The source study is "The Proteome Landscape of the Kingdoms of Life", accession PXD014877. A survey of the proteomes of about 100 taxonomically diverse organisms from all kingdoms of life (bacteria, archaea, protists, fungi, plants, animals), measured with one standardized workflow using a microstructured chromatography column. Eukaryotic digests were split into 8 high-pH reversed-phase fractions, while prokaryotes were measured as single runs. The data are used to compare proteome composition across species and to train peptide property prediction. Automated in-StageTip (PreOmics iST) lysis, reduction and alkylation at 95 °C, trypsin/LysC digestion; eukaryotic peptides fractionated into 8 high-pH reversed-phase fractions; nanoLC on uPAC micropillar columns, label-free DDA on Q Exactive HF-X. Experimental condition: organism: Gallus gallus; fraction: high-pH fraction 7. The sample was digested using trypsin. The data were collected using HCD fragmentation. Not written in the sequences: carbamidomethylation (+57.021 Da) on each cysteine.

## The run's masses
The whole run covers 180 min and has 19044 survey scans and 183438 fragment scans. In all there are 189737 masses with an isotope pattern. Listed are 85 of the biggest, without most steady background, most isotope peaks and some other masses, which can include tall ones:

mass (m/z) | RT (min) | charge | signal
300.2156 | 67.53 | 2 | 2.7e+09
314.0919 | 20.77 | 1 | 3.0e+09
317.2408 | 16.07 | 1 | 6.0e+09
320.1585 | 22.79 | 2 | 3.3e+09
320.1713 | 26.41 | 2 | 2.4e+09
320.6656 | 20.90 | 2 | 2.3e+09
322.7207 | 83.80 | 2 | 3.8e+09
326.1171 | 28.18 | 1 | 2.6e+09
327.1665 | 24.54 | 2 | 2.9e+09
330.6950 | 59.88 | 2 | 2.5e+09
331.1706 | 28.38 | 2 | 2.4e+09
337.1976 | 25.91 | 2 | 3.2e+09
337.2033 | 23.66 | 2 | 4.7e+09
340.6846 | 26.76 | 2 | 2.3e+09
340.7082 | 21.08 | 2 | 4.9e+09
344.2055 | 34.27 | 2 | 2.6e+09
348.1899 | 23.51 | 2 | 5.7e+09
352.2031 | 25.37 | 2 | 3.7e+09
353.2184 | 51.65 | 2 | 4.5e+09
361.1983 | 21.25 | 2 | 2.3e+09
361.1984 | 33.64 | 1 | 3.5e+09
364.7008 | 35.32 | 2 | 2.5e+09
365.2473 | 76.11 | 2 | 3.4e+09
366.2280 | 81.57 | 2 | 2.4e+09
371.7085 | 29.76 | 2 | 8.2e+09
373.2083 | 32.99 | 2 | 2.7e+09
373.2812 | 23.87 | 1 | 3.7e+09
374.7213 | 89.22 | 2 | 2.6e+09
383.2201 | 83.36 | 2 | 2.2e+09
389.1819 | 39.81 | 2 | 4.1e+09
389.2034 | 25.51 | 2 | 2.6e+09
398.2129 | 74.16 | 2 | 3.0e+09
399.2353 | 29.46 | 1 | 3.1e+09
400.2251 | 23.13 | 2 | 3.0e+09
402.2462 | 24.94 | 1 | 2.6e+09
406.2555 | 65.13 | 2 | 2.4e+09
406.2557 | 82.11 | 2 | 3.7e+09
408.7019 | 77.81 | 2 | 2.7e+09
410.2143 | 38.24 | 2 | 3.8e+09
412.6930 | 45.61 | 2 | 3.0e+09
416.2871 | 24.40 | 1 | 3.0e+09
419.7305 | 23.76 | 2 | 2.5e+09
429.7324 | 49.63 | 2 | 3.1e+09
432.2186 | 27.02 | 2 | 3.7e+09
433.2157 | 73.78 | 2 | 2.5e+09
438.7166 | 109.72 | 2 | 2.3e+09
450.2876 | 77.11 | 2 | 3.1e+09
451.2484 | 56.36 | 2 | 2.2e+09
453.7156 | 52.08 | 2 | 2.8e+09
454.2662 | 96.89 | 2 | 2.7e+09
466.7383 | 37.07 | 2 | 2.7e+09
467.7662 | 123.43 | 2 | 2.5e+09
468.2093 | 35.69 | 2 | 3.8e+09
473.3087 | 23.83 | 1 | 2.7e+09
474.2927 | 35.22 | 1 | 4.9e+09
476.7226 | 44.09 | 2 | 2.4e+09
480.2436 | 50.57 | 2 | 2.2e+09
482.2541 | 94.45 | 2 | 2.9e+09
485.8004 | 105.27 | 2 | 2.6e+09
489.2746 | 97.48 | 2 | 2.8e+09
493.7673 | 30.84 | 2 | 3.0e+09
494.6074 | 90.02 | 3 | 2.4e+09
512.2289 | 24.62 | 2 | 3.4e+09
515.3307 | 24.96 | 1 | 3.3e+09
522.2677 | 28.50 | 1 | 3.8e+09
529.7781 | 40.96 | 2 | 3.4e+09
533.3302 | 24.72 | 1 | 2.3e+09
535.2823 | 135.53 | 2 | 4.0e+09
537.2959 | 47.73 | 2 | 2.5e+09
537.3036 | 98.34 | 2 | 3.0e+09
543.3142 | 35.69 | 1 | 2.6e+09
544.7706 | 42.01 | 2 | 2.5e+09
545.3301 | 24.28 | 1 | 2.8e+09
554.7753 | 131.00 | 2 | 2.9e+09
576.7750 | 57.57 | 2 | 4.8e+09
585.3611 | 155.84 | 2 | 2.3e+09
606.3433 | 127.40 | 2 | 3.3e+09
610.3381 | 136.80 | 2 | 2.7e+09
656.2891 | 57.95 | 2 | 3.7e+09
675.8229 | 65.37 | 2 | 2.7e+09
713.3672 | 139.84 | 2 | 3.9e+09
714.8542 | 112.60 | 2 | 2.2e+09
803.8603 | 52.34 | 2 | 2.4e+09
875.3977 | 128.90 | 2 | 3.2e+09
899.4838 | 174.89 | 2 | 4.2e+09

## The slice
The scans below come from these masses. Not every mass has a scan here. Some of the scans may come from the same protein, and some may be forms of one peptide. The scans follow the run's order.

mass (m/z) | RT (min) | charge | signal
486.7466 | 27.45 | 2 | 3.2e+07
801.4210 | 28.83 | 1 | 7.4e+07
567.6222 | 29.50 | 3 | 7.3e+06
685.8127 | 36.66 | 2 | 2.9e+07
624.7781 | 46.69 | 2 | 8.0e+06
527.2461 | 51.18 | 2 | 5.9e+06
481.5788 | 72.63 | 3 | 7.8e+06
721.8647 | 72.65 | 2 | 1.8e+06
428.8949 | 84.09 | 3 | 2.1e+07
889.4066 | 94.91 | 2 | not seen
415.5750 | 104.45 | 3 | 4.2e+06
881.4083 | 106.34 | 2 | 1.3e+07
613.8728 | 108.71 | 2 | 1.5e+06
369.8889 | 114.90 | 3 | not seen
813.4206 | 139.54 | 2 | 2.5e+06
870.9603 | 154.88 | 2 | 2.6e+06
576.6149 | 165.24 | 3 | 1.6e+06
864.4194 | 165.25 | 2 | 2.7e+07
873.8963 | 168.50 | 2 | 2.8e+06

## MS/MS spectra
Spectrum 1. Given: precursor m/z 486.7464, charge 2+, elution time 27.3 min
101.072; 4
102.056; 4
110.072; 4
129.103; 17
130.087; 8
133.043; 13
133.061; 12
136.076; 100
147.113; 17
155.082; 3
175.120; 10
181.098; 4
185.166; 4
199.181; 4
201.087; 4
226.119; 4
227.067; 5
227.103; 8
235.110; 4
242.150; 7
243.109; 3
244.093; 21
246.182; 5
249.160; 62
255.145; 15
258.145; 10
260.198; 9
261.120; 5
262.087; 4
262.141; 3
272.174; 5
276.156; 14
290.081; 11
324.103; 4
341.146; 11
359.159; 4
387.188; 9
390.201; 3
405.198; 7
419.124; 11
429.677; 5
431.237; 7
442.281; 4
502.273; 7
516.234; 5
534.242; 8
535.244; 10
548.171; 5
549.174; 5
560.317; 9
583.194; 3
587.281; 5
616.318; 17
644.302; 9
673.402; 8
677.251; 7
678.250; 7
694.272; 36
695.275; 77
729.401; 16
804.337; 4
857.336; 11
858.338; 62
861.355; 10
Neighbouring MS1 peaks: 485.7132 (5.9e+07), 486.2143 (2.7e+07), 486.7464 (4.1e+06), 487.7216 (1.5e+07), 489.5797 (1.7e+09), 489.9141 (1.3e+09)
Identified fragments: 101.072 [imm Q], 175.120 [y1], 227.067 [b2-NH3], 244.093 [b2], 431.237 [y4], 502.273 [y5], 616.318 [y6], 729.401 [y7]
Peptide: DQLNAAQGR
Probability: 90%
Source protein: BLOC-1 related complex subunit 8 (BORCS8, A0A8V1AKF3)

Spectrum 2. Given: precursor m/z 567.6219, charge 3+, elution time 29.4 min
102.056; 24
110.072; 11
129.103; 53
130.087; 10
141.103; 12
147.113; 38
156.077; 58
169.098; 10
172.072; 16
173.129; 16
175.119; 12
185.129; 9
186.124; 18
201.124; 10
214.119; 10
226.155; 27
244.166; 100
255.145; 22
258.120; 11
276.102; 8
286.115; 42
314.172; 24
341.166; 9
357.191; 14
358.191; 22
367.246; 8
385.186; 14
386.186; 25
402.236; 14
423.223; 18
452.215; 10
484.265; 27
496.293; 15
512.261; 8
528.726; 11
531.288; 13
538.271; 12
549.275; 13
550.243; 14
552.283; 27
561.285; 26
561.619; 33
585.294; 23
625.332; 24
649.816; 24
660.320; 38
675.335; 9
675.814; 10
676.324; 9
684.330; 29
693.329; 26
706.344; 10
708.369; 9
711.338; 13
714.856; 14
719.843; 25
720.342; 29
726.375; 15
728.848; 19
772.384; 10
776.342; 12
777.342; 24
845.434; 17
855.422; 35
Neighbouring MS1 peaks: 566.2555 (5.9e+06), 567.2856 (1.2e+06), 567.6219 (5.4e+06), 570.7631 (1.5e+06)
Identified fragments: none
Peptide: no reliable match

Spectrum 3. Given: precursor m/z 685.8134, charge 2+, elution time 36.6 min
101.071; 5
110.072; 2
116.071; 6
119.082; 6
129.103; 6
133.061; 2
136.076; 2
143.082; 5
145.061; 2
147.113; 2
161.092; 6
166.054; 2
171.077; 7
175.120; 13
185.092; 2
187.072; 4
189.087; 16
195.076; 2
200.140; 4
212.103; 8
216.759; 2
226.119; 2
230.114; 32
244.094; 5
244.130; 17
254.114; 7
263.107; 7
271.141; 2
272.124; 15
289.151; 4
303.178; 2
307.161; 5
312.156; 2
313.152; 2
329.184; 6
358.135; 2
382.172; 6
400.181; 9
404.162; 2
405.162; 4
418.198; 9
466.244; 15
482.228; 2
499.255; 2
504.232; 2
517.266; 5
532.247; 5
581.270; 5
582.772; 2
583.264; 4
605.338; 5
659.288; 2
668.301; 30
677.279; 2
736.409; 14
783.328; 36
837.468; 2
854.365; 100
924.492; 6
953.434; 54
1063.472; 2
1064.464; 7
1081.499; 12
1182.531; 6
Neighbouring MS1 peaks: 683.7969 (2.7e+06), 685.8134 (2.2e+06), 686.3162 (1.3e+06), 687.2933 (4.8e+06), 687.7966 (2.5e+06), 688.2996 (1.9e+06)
Identified fragments: 101.071 [imm Q], 136.076 [imm Y], 161.092 [a2], 171.077 [b2-H2O], 175.120 [y1], 187.072 [internal AD], 189.087 [b2], 212.103 [internal TQ-H2O], 230.114 [internal TQ], 272.124 [b3-H2O], 303.178 [y2], 329.184 [internal TQV], 400.181 [b4-H2O], 418.198 [b4], 466.244 [y3], 499.255 [b5-H2O], 517.266 [b5], 532.247 [y9-H2O^2], 581.270 [y4], 582.772 [y10-H2O^2], 583.264 [y10-NH3^2], 668.301 [y5], 783.328 [y6], 854.365 [y7], 953.434 [y8], 1063.472 [y9-H2O], 1064.464 [y9-NH3], 1081.499 [y9], 1182.531 [y10]
Peptide: STTQVADSDYQR
Probability: 99%
Source protein: Exocyst complex component Sec8 (EXOC4, A0A8V0XRT2)

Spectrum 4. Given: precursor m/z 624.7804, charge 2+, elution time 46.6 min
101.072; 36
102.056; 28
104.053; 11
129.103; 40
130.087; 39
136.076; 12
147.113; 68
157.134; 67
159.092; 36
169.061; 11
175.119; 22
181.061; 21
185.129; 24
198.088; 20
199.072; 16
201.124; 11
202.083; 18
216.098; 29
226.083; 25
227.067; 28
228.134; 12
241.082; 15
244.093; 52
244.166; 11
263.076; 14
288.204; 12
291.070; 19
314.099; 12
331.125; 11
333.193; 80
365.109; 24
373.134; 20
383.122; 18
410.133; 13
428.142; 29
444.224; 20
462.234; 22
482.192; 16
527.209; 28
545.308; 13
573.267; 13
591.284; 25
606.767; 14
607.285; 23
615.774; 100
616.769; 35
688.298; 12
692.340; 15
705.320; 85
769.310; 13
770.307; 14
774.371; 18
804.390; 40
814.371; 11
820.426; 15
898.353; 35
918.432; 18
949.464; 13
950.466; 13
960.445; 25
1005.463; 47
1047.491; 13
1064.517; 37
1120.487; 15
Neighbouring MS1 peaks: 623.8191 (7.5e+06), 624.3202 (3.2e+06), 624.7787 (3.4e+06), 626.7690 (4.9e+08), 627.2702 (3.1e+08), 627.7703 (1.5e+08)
Identified fragments: 101.072 [a1], 102.056 [imm E], 129.103 [y1-H2O], 130.087 [y1-NH3], 147.113 [y1], 159.092 [imm W], 202.083 [internal SN], 216.098 [a2], 226.083 [b2-H2O], 227.067 [b2-NH3], 244.093 [b2], 314.099 [b3-NH3], 331.125 [b3], 333.193 [y2], 373.134 [internal NEE], 428.142 [b4-NH3], 444.224 [y3-H2O], 462.234 [y3], 527.209 [b5-NH3], 573.267 [y4-H2O], 591.284 [y4], 615.774 [p-H2O^2], 688.298 [y5-NH3], 705.320 [y5], 769.310 [b7-H2O], 804.390 [y6], 898.353 [b8-H2O], 918.432 [y7], 1005.463 [y8], 1120.487 [y9]
Peptide: QDSNVNEEWK
Probability: 99%
Source protein: Phosphoinositide 3-kinase regulatory subunit 4 (PIK3R4, A0A8V0Z6K4)

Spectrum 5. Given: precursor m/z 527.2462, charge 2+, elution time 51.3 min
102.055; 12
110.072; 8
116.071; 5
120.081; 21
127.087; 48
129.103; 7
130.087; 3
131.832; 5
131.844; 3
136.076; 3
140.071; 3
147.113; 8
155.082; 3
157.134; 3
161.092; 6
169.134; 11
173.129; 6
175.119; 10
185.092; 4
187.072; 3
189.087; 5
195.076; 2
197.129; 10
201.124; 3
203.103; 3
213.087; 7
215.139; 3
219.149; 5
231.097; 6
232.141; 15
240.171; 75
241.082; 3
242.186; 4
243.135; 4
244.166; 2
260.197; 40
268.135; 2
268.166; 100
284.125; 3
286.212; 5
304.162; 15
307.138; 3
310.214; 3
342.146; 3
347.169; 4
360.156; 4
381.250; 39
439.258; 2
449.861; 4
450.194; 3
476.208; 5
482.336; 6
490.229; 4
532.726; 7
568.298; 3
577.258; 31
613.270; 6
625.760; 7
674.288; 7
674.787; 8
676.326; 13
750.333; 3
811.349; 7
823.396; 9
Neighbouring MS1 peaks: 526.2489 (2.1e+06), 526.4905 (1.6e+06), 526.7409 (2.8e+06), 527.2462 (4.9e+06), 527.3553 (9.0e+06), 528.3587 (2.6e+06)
Identified fragments: 102.055 [a1], 120.081 [imm F], 175.119 [y1], 203.103 [a2], 213.087 [b2-H2O], 231.097 [b2], 304.162 [y2], 360.156 [b3-H2O], 490.229 [y4], 577.258 [y5], 676.326 [y6], 750.333 [b7], 823.396 [y7]
Peptide: ETFVSADER
Probability: 99%
Source protein: Phosphoinositide 3-kinase regulatory subunit 4 (PIK3R4, A0A8V0Z6K4)

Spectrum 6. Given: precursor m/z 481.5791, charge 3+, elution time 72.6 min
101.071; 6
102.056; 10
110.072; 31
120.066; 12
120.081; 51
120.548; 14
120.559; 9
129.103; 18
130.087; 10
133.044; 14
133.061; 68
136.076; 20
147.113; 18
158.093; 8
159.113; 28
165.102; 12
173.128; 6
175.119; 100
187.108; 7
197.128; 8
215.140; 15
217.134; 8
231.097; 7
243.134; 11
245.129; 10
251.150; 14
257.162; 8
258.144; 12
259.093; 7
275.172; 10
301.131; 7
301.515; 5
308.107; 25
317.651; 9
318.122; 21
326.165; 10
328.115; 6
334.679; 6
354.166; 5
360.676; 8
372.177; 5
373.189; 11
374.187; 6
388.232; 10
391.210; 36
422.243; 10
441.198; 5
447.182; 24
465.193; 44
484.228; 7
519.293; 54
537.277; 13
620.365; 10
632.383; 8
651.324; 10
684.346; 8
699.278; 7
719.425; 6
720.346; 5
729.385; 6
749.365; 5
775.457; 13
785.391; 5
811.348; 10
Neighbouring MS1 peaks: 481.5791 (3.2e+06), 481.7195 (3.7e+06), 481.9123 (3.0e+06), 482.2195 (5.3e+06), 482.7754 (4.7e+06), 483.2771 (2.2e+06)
Identified fragments: 101.071 [imm Q], 110.072 [imm H], 120.081 [imm F], 129.103 [y1-H2O], 130.087 [y1-NH3], 133.044 [imm C(cam)], 147.113 [y1], 251.150 [b2], 257.162 [y2-H2O], 258.144 [y2-NH3], 275.172 [y2], 317.651 [b6-NH3^2], 326.165 [b6^2], 373.189 [internal PFQ], 391.210 [b4-H2O], 422.243 [y3], 519.293 [y4], 537.277 [b5], 632.383 [y5], 651.324 [b6], 811.348 [b7]
Peptide: LHSAQNCLPFQK
Probability: 99%
Source protein: Phosphoinositide 3-kinase regulatory subunit 4 (PIK3R4, A0A8V0Z6K4)

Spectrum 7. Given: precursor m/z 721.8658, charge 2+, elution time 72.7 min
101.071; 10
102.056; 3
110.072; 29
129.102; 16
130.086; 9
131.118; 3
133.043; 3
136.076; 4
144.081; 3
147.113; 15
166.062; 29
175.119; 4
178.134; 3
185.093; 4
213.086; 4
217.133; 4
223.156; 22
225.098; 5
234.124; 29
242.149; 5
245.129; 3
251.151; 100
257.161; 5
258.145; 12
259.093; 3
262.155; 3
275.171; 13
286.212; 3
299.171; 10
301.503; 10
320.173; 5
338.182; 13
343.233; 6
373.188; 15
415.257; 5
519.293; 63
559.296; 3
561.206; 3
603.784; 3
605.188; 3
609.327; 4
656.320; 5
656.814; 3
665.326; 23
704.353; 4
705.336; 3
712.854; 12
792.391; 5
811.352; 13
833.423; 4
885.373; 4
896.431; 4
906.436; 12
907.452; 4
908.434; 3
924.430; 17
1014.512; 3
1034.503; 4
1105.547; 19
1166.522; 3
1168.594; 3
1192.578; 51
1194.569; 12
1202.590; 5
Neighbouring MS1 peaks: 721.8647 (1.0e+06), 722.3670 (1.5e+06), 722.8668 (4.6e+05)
The same neutral mass as scan 6, in a different charge state and at about the same time. The peaks in common include scan 6's b2, b7, y1, y2 and y4.
Identified fragments: 101.071 [imm Q], 110.072 [imm H], 129.102 [y1-H2O], 130.086 [y1-NH3], 133.043 [imm C(cam)], 147.113 [y1], 217.133 [internal PF-CO], 223.156 [a2], 225.098 [internal HS], 245.129 [internal PF], 251.151 [b2], 257.161 [y2-H2O], 258.145 [y2-NH3], 275.171 [y2], 320.173 [b3-H2O], 338.182 [b3], 373.188 [internal PFQ], 519.293 [y4], 656.320 [y11-H2O^2], 656.814 [y11-NH3^2], 665.326 [y11^2], 712.854 [p-H2O^2], 811.352 [b7], 924.430 [b8], 1034.503 [y8], 1105.547 [y9], 1192.578 [y10]
Peptide: LHSAQNCLPFQK
Probability: 99%
Source protein: Phosphoinositide 3-kinase regulatory subunit 4 (PIK3R4, A0A8V0Z6K4)

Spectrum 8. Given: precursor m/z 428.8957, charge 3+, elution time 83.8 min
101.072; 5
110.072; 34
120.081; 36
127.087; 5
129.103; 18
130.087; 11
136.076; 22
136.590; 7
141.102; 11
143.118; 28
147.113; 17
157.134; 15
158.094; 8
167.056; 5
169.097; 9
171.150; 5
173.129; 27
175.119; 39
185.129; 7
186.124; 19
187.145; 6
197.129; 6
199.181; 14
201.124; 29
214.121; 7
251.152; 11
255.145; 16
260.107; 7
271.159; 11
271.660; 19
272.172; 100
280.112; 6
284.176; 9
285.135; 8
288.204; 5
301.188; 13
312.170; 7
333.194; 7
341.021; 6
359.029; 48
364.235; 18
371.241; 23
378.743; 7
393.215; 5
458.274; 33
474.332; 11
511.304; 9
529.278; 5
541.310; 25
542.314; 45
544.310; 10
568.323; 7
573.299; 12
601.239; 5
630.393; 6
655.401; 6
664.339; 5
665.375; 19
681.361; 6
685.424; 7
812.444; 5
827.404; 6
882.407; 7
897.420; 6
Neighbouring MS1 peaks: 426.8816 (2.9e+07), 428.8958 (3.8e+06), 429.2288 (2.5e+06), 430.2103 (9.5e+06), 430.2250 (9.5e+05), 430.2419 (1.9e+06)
Identified fragments: 110.072 [imm H], 120.081 [imm F], 136.590 [y2^2], 158.094 [y1-NH3], 175.119 [y1], 186.124 [y3^2], 197.129 [internal VP], 199.181 [a2], 251.152 [internal LH], 255.145 [y2-NH3], 272.172 [y2], 285.135 [internal HF], 364.235 [b3], 371.241 [y3], 458.274 [y4], 511.304 [b4], 573.299 [y5], 827.404 [b7], 897.420 [b8-NH3]
Peptide: LLHFSNDSVPR
Probability: 99%
Source protein: Phosphoinositide 3-kinase regulatory subunit 4 (PIK3R4, A0A8V0Z6K4)

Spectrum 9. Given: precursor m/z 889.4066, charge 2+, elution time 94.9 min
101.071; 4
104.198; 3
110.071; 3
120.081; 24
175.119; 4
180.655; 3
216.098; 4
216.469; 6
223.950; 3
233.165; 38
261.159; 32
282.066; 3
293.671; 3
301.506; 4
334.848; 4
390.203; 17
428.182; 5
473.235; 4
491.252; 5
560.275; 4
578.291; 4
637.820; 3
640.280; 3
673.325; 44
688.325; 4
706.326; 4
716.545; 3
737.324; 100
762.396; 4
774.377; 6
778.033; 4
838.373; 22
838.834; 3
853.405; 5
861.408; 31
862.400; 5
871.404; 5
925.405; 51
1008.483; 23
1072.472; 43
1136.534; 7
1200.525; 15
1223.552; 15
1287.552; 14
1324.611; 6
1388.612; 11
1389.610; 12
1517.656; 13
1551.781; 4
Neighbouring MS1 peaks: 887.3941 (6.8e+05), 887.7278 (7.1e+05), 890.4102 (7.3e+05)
Identified fragments: 101.071 [imm Q], 120.081 [imm F], 175.119 [y1], 216.098 [internal SQ], 233.165 [a2], 261.159 [b2], 390.203 [b3], 473.235 [b4-H2O], 491.252 [b4], 560.275 [b5-H2O], 640.280 [y6], 673.325 [y7-CH4SO], 688.325 [b6-H2O], 737.324 [y7], 774.377 [y8-CH4SO], 838.373 [y8], 853.405 [b7], 861.408 [y9-CH4SO], 925.405 [y9], 1072.472 [y10], 1136.534 [y11-CH4SO], 1200.525 [y11], 1287.552 [y12], 1324.611 [y13-CH4SO], 1388.612 [y13], 1389.610 [y13 isotope], 1517.656 [y14]
Peptide: FLETSQFSTPGSSSM[Oxidation]R
Probability: 99%
Source protein: Exocyst complex component Sec8 (EXOC4, A0A8V0XRT2)

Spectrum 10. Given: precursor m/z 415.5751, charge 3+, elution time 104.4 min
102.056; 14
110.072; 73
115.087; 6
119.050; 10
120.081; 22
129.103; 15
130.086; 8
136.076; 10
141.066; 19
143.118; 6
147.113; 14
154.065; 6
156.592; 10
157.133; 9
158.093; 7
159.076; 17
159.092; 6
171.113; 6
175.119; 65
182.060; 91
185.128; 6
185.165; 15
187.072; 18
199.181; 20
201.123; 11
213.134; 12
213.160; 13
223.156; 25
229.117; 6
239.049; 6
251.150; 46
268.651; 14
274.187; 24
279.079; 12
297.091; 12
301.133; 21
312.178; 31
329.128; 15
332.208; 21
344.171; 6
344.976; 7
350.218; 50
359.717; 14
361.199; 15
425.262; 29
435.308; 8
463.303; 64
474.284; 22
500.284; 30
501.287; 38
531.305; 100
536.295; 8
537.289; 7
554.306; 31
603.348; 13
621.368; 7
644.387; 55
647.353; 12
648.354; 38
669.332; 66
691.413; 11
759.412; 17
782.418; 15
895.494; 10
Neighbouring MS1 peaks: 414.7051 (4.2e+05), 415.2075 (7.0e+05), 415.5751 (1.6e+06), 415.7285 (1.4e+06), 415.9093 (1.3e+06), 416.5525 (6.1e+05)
Identified fragments: 102.056 [imm E], 110.072 [imm H], 156.592 [y2^2], 158.093 [y1-NH3], 175.119 [y1], 185.165 [internal LV-CO], 201.123 [internal ID-CO], 213.134 [y3^2], 213.160 [internal LV], 223.156 [a2], 229.117 [internal ID], 251.150 [b2], 268.651 [y4-H2O^2], 312.178 [y2], 332.208 [b3-H2O], 350.218 [b3], 425.262 [y3], 435.308 [a4], 463.303 [b4], 536.295 [y4-H2O], 554.306 [y4], 669.332 [y5], 691.413 [b6], 782.418 [y6], 895.494 [y7]
Peptide: HLVLIDELHR
Probability: 99%
Source protein: Exocyst complex component Sec8 (EXOC4, A0A8V0XRT2)

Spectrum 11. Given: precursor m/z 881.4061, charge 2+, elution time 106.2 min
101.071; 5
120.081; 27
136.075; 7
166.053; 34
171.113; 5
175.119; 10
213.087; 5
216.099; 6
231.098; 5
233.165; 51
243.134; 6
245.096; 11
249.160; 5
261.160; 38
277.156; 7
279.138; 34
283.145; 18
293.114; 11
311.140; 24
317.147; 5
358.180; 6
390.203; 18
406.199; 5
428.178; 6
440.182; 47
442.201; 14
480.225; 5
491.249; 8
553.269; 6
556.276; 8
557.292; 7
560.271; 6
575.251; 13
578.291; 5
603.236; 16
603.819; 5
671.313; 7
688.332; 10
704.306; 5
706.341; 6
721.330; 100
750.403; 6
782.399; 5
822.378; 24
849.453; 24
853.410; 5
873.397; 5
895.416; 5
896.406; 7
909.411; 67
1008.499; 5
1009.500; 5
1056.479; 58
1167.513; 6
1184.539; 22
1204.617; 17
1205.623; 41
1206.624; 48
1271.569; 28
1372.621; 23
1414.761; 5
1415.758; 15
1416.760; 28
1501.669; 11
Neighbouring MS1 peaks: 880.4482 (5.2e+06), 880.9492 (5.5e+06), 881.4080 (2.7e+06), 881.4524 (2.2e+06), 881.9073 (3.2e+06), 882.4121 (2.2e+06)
Against scan 9, the neutral mass is about 16.00 Da lighter. The peaks in common include that scan's b2, b3, b4, b7 and y1. Moved by the same mass: that scan's y7 to 721.330, y8 to 822.378, y9 to 909.411, y10 to 1056.479, y11 to 1184.539.
Identified fragments: 101.071 [imm Q], 120.081 [imm F], 175.119 [y1], 213.087 [internal ET-H2O], 216.099 [internal SQ], 231.098 [internal ET], 233.165 [a2], 243.134 [internal LE], 261.160 [b2], 317.147 [internal TSQ], 390.203 [b3], 480.225 [y4], 491.249 [b4], 560.271 [b5-H2O], 688.332 [b6-H2O], 704.306 [y7-NH3], 706.341 [b6], 721.330 [y7], 822.378 [y8], 853.410 [b7], 909.411 [y9], 1056.479 [y10], 1167.513 [y11-NH3], 1184.539 [y11], 1271.569 [y12], 1372.621 [y13], 1501.669 [y14]
Peptide: FLETSQFSTPGSSSMR
Probability: 99%
Source protein: Exocyst complex component Sec8 (EXOC4, A0A8V0XRT2)
Further peaks fit a co-eluting peptide: TPM[Oxidation]PLPVISSTTENTR, 2+, precursor 880.45. Ions: 895.416 [y8], 1008.499 [y9], 1204.617 [y11], 1414.761 [y13]

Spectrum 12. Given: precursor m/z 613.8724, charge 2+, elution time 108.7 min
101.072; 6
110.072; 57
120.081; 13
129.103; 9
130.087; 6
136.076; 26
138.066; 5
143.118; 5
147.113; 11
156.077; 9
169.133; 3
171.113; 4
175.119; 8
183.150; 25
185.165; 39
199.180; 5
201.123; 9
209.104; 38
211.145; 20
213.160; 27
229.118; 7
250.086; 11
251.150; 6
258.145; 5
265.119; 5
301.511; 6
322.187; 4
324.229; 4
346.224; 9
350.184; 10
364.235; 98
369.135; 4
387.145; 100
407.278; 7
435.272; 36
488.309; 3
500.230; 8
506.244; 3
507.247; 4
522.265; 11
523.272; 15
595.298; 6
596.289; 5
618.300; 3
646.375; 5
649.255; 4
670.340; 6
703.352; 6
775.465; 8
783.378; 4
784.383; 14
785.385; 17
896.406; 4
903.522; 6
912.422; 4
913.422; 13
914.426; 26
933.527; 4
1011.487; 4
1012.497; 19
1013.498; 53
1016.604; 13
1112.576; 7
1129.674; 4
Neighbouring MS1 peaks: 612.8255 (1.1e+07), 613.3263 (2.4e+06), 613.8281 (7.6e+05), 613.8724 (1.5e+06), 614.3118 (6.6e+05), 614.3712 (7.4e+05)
Identified fragments: 101.072 [imm Q], 129.103 [y1-H2O], 130.087 [y1-NH3], 147.113 [y1], 183.150 [a2], 211.145 [b2], 258.145 [y2-H2O], 324.229 [b3], 488.309 [y4], 775.465 [y7], 903.522 [y8], 1016.604 [y9], 1129.674 [y10]
Peptide: PLLQSTVIVEK
Probability: 80%
Source protein: Exocyst complex component Sec8 (EXOC4, A0A8V0XRT2), if the peptide is right

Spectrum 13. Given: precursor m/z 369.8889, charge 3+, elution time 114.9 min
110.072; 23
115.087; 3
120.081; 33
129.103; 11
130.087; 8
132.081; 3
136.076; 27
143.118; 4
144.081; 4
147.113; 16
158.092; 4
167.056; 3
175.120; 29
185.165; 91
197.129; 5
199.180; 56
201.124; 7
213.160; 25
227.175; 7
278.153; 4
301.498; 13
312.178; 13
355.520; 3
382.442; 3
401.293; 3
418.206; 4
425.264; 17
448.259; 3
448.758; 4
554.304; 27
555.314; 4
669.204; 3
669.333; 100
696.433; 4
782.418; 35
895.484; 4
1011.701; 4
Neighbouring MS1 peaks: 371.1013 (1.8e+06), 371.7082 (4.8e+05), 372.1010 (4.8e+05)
Relative to scan 10, this peptide measures about 137.06 Da lighter. Shared peaks include scan 10's y1, y2, y3, y4, y5 and y6. Moved by the same mass: that scan's b3 to 213.160 (b2 here).
Identified fragments: 110.072 [imm H], 158.092 [y1-NH3], 175.120 [y1], 185.165 [a2], 199.180 [internal LI-CO], 213.160 [b2], 227.175 [internal LI], 312.178 [y2], 425.264 [y3], 448.259 [y7^2], 448.758 [y7^2 isotope], 554.304 [y4], 669.333 [y5], 782.418 [y6]
Peptide: LVLIDELHR
Probability: 99%
Source protein: Exocyst complex component Sec8 (EXOC4, A0A8V0XRT2)

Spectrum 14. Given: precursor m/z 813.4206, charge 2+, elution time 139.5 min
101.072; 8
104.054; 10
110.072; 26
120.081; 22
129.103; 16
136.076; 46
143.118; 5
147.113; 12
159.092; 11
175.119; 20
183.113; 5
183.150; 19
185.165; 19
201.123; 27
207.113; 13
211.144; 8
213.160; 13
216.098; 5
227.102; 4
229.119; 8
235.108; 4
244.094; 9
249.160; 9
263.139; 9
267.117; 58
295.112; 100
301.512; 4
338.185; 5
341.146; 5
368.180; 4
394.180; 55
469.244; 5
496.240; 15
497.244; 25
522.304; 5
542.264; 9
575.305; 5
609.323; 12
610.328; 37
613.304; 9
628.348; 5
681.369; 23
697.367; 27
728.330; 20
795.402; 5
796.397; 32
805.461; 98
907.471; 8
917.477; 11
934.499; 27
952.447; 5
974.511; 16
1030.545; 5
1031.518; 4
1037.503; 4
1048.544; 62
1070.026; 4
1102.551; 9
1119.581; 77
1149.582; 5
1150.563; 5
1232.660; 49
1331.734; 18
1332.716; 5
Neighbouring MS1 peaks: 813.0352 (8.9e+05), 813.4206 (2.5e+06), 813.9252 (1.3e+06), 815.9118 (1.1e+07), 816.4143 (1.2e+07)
Identified fragments: 104.054 [imm M], 136.076 [imm Y], 175.119 [y1], 185.165 [internal VL-CO], 213.160 [internal VL], 216.098 [internal NE-CO], 227.102 [internal EP], 244.094 [internal NE], 263.139 [internal YV], 267.117 [a2], 295.112 [b2], 338.185 [y2], 341.146 [internal NEP], 394.180 [b3], 522.304 [y4], 805.461 [y7], 917.477 [y8-NH3], 934.499 [y8], 1031.518 [y9-NH3], 1048.544 [y9], 1102.551 [y10-NH3], 1119.581 [y10], 1232.660 [y11], 1331.734 [y12]
Peptide: MYVLANEPSVALYR
Probability: 99%
Source protein: BLOC-1 related complex subunit 8 (BORCS8, A0A8V1AKF3)

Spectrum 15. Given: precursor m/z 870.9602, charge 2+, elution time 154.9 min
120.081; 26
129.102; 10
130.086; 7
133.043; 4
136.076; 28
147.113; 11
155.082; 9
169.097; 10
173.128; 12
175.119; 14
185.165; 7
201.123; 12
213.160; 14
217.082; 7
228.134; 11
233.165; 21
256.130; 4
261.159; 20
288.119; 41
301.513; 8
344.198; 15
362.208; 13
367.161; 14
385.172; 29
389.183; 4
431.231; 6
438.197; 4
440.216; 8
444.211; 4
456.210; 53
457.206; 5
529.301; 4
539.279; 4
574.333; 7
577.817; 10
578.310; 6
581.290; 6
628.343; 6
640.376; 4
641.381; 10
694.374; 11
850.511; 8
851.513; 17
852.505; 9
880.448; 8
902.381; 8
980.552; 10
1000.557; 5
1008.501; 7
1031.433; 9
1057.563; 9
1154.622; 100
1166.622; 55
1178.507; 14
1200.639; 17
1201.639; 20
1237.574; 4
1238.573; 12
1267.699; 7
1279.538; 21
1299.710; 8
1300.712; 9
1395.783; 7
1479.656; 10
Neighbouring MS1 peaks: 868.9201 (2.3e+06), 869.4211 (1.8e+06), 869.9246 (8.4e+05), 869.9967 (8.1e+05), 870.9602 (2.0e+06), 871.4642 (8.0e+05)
Identified fragments: none
Peptide: unidentified

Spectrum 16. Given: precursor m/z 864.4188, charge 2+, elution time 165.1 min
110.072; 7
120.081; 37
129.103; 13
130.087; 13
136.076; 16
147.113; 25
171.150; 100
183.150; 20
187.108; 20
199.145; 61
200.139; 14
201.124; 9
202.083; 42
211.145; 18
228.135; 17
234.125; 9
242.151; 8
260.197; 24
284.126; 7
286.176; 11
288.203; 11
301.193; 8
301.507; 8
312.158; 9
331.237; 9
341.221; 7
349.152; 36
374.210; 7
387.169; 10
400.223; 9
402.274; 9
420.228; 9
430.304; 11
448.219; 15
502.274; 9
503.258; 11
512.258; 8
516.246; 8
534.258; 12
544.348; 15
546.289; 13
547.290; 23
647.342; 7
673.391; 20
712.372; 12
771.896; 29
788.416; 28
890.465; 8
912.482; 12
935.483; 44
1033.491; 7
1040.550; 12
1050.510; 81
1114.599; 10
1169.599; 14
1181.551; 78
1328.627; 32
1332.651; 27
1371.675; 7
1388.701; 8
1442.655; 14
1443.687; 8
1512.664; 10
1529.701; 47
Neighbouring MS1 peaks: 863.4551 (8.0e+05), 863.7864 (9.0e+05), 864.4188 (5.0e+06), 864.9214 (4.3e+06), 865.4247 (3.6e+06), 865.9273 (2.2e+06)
Identified fragments: 120.081 [imm F], 129.103 [y1-H2O], 130.087 [y1-NH3], 147.113 [y1], 171.150 [a2], 187.108 [internal VS], 199.145 [b2], 202.083 [internal SN], 260.197 [y2], 286.176 [b3], 349.152 [internal SNF], 400.223 [b4], 430.304 [y4], 448.219 [internal VSNF], 544.348 [y5], 547.290 [b5], 673.391 [y6], 788.416 [y7], 935.483 [y8], 1033.491 [y9-NH3], 1050.510 [y9], 1181.551 [y10], 1328.627 [y11], 1442.655 [y12], 1512.664 [y13-NH3], 1529.701 [y13]
Peptide: VVSNFMDFDENGILK
Probability: 99%
Source protein: Cytosolic 5'-nucleotidase 3A (NT5C3A, Q5ZID6)

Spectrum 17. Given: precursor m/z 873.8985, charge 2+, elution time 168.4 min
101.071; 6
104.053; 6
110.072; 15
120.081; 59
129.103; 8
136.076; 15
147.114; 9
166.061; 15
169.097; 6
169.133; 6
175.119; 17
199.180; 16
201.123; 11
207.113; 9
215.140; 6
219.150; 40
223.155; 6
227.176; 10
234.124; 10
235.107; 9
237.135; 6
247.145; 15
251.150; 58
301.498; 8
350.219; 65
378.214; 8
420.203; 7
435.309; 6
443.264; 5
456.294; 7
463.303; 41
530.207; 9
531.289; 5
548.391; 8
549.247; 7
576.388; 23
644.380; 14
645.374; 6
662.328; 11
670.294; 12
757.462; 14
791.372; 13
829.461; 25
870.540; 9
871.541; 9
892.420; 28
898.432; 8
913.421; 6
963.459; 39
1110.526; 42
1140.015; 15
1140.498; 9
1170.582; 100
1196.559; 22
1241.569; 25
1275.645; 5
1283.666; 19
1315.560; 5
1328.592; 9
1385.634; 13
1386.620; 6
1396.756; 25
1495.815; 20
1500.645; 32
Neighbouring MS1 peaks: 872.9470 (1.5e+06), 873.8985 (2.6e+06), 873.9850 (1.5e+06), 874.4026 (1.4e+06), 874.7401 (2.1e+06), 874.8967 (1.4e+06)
Identified fragments: 104.053 [imm M], 120.081 [imm F], 175.119 [y1], 219.150 [a2], 247.145 [b2], 420.203 [y3], 549.247 [y4], 662.328 [y5], 791.372 [y6], 892.420 [y7], 963.459 [y8], 1110.526 [y9], 1241.569 [y10], 1328.592 [y11], 1500.645 [y13]
Peptide: FVDGSMFATELENMR
Probability: 99%
Source protein: Phosphoinositide 3-kinase regulatory subunit 4 (PIK3R4, A0A8V0Z6K4)
Further peaks fit a co-eluting peptide: IHVLLPEDFPELPAR, 2+, precursor 873.48. Ions: 251.150 [b2], 350.219 [b3], 456.294 [y4], 463.303 [b4], 576.388 [b5], 829.461 [y7], 1170.582 [y10], 1283.666 [y11], 1396.756 [y12], 1495.815 [y13]

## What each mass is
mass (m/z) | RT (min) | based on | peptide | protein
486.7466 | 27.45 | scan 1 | DQLNAAQGR | BORCS8
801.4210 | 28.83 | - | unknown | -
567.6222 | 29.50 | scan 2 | unknown | -
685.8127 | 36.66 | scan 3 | STTQVADSDYQR | EXOC4
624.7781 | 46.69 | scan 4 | QDSNVNEEWK | PIK3R4
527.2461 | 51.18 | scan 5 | ETFVSADER | PIK3R4
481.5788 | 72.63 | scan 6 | LHSAQNCLPFQK | PIK3R4
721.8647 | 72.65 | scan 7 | LHSAQNCLPFQK | PIK3R4
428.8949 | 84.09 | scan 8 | LLHFSNDSVPR | PIK3R4
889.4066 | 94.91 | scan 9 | FLETSQFSTPGSSSM[Oxidation]R | EXOC4
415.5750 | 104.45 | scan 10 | HLVLIDELHR | EXOC4
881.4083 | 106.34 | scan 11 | FLETSQFSTPGSSSMR | EXOC4
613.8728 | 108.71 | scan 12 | PLLQSTVIVEK (uncertain) | EXOC4, if the peptide is right
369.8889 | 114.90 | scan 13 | LVLIDELHR | EXOC4
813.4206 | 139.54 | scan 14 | MYVLANEPSVALYR | BORCS8
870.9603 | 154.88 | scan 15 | unknown | -
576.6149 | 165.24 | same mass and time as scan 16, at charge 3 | VVSNFMDFDENGILK | NT5C3A
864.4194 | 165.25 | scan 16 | VVSNFMDFDENGILK | NT5C3A
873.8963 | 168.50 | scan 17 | FVDGSMFATELENMR | PIK3R4

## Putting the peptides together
- Scans 1 and 14: 2 peptides of BLOC-1 related complex subunit 8 (BORCS8, A0A8V1AKF3). These scans cover residues 21-34 and 99-107 of its 146 residues.
- Scans 3, 9, 10, 11 and 13: 4 peptides of Exocyst complex component Sec8 (EXOC4, A0A8V0XRT2). These scans cover residues 172-181, 225-240 and 298-309 of its 959 residues. Scan 12 may belong here too.
- Scans 4, 5, 6, 7, 8 and 17: 5 peptides of Phosphoinositide 3-kinase regulatory subunit 4 (PIK3R4, A0A8V0Z6K4). These scans cover residues 191-202, 313-327, 446-454, 534-544 and 963-972 of its 1474 residues.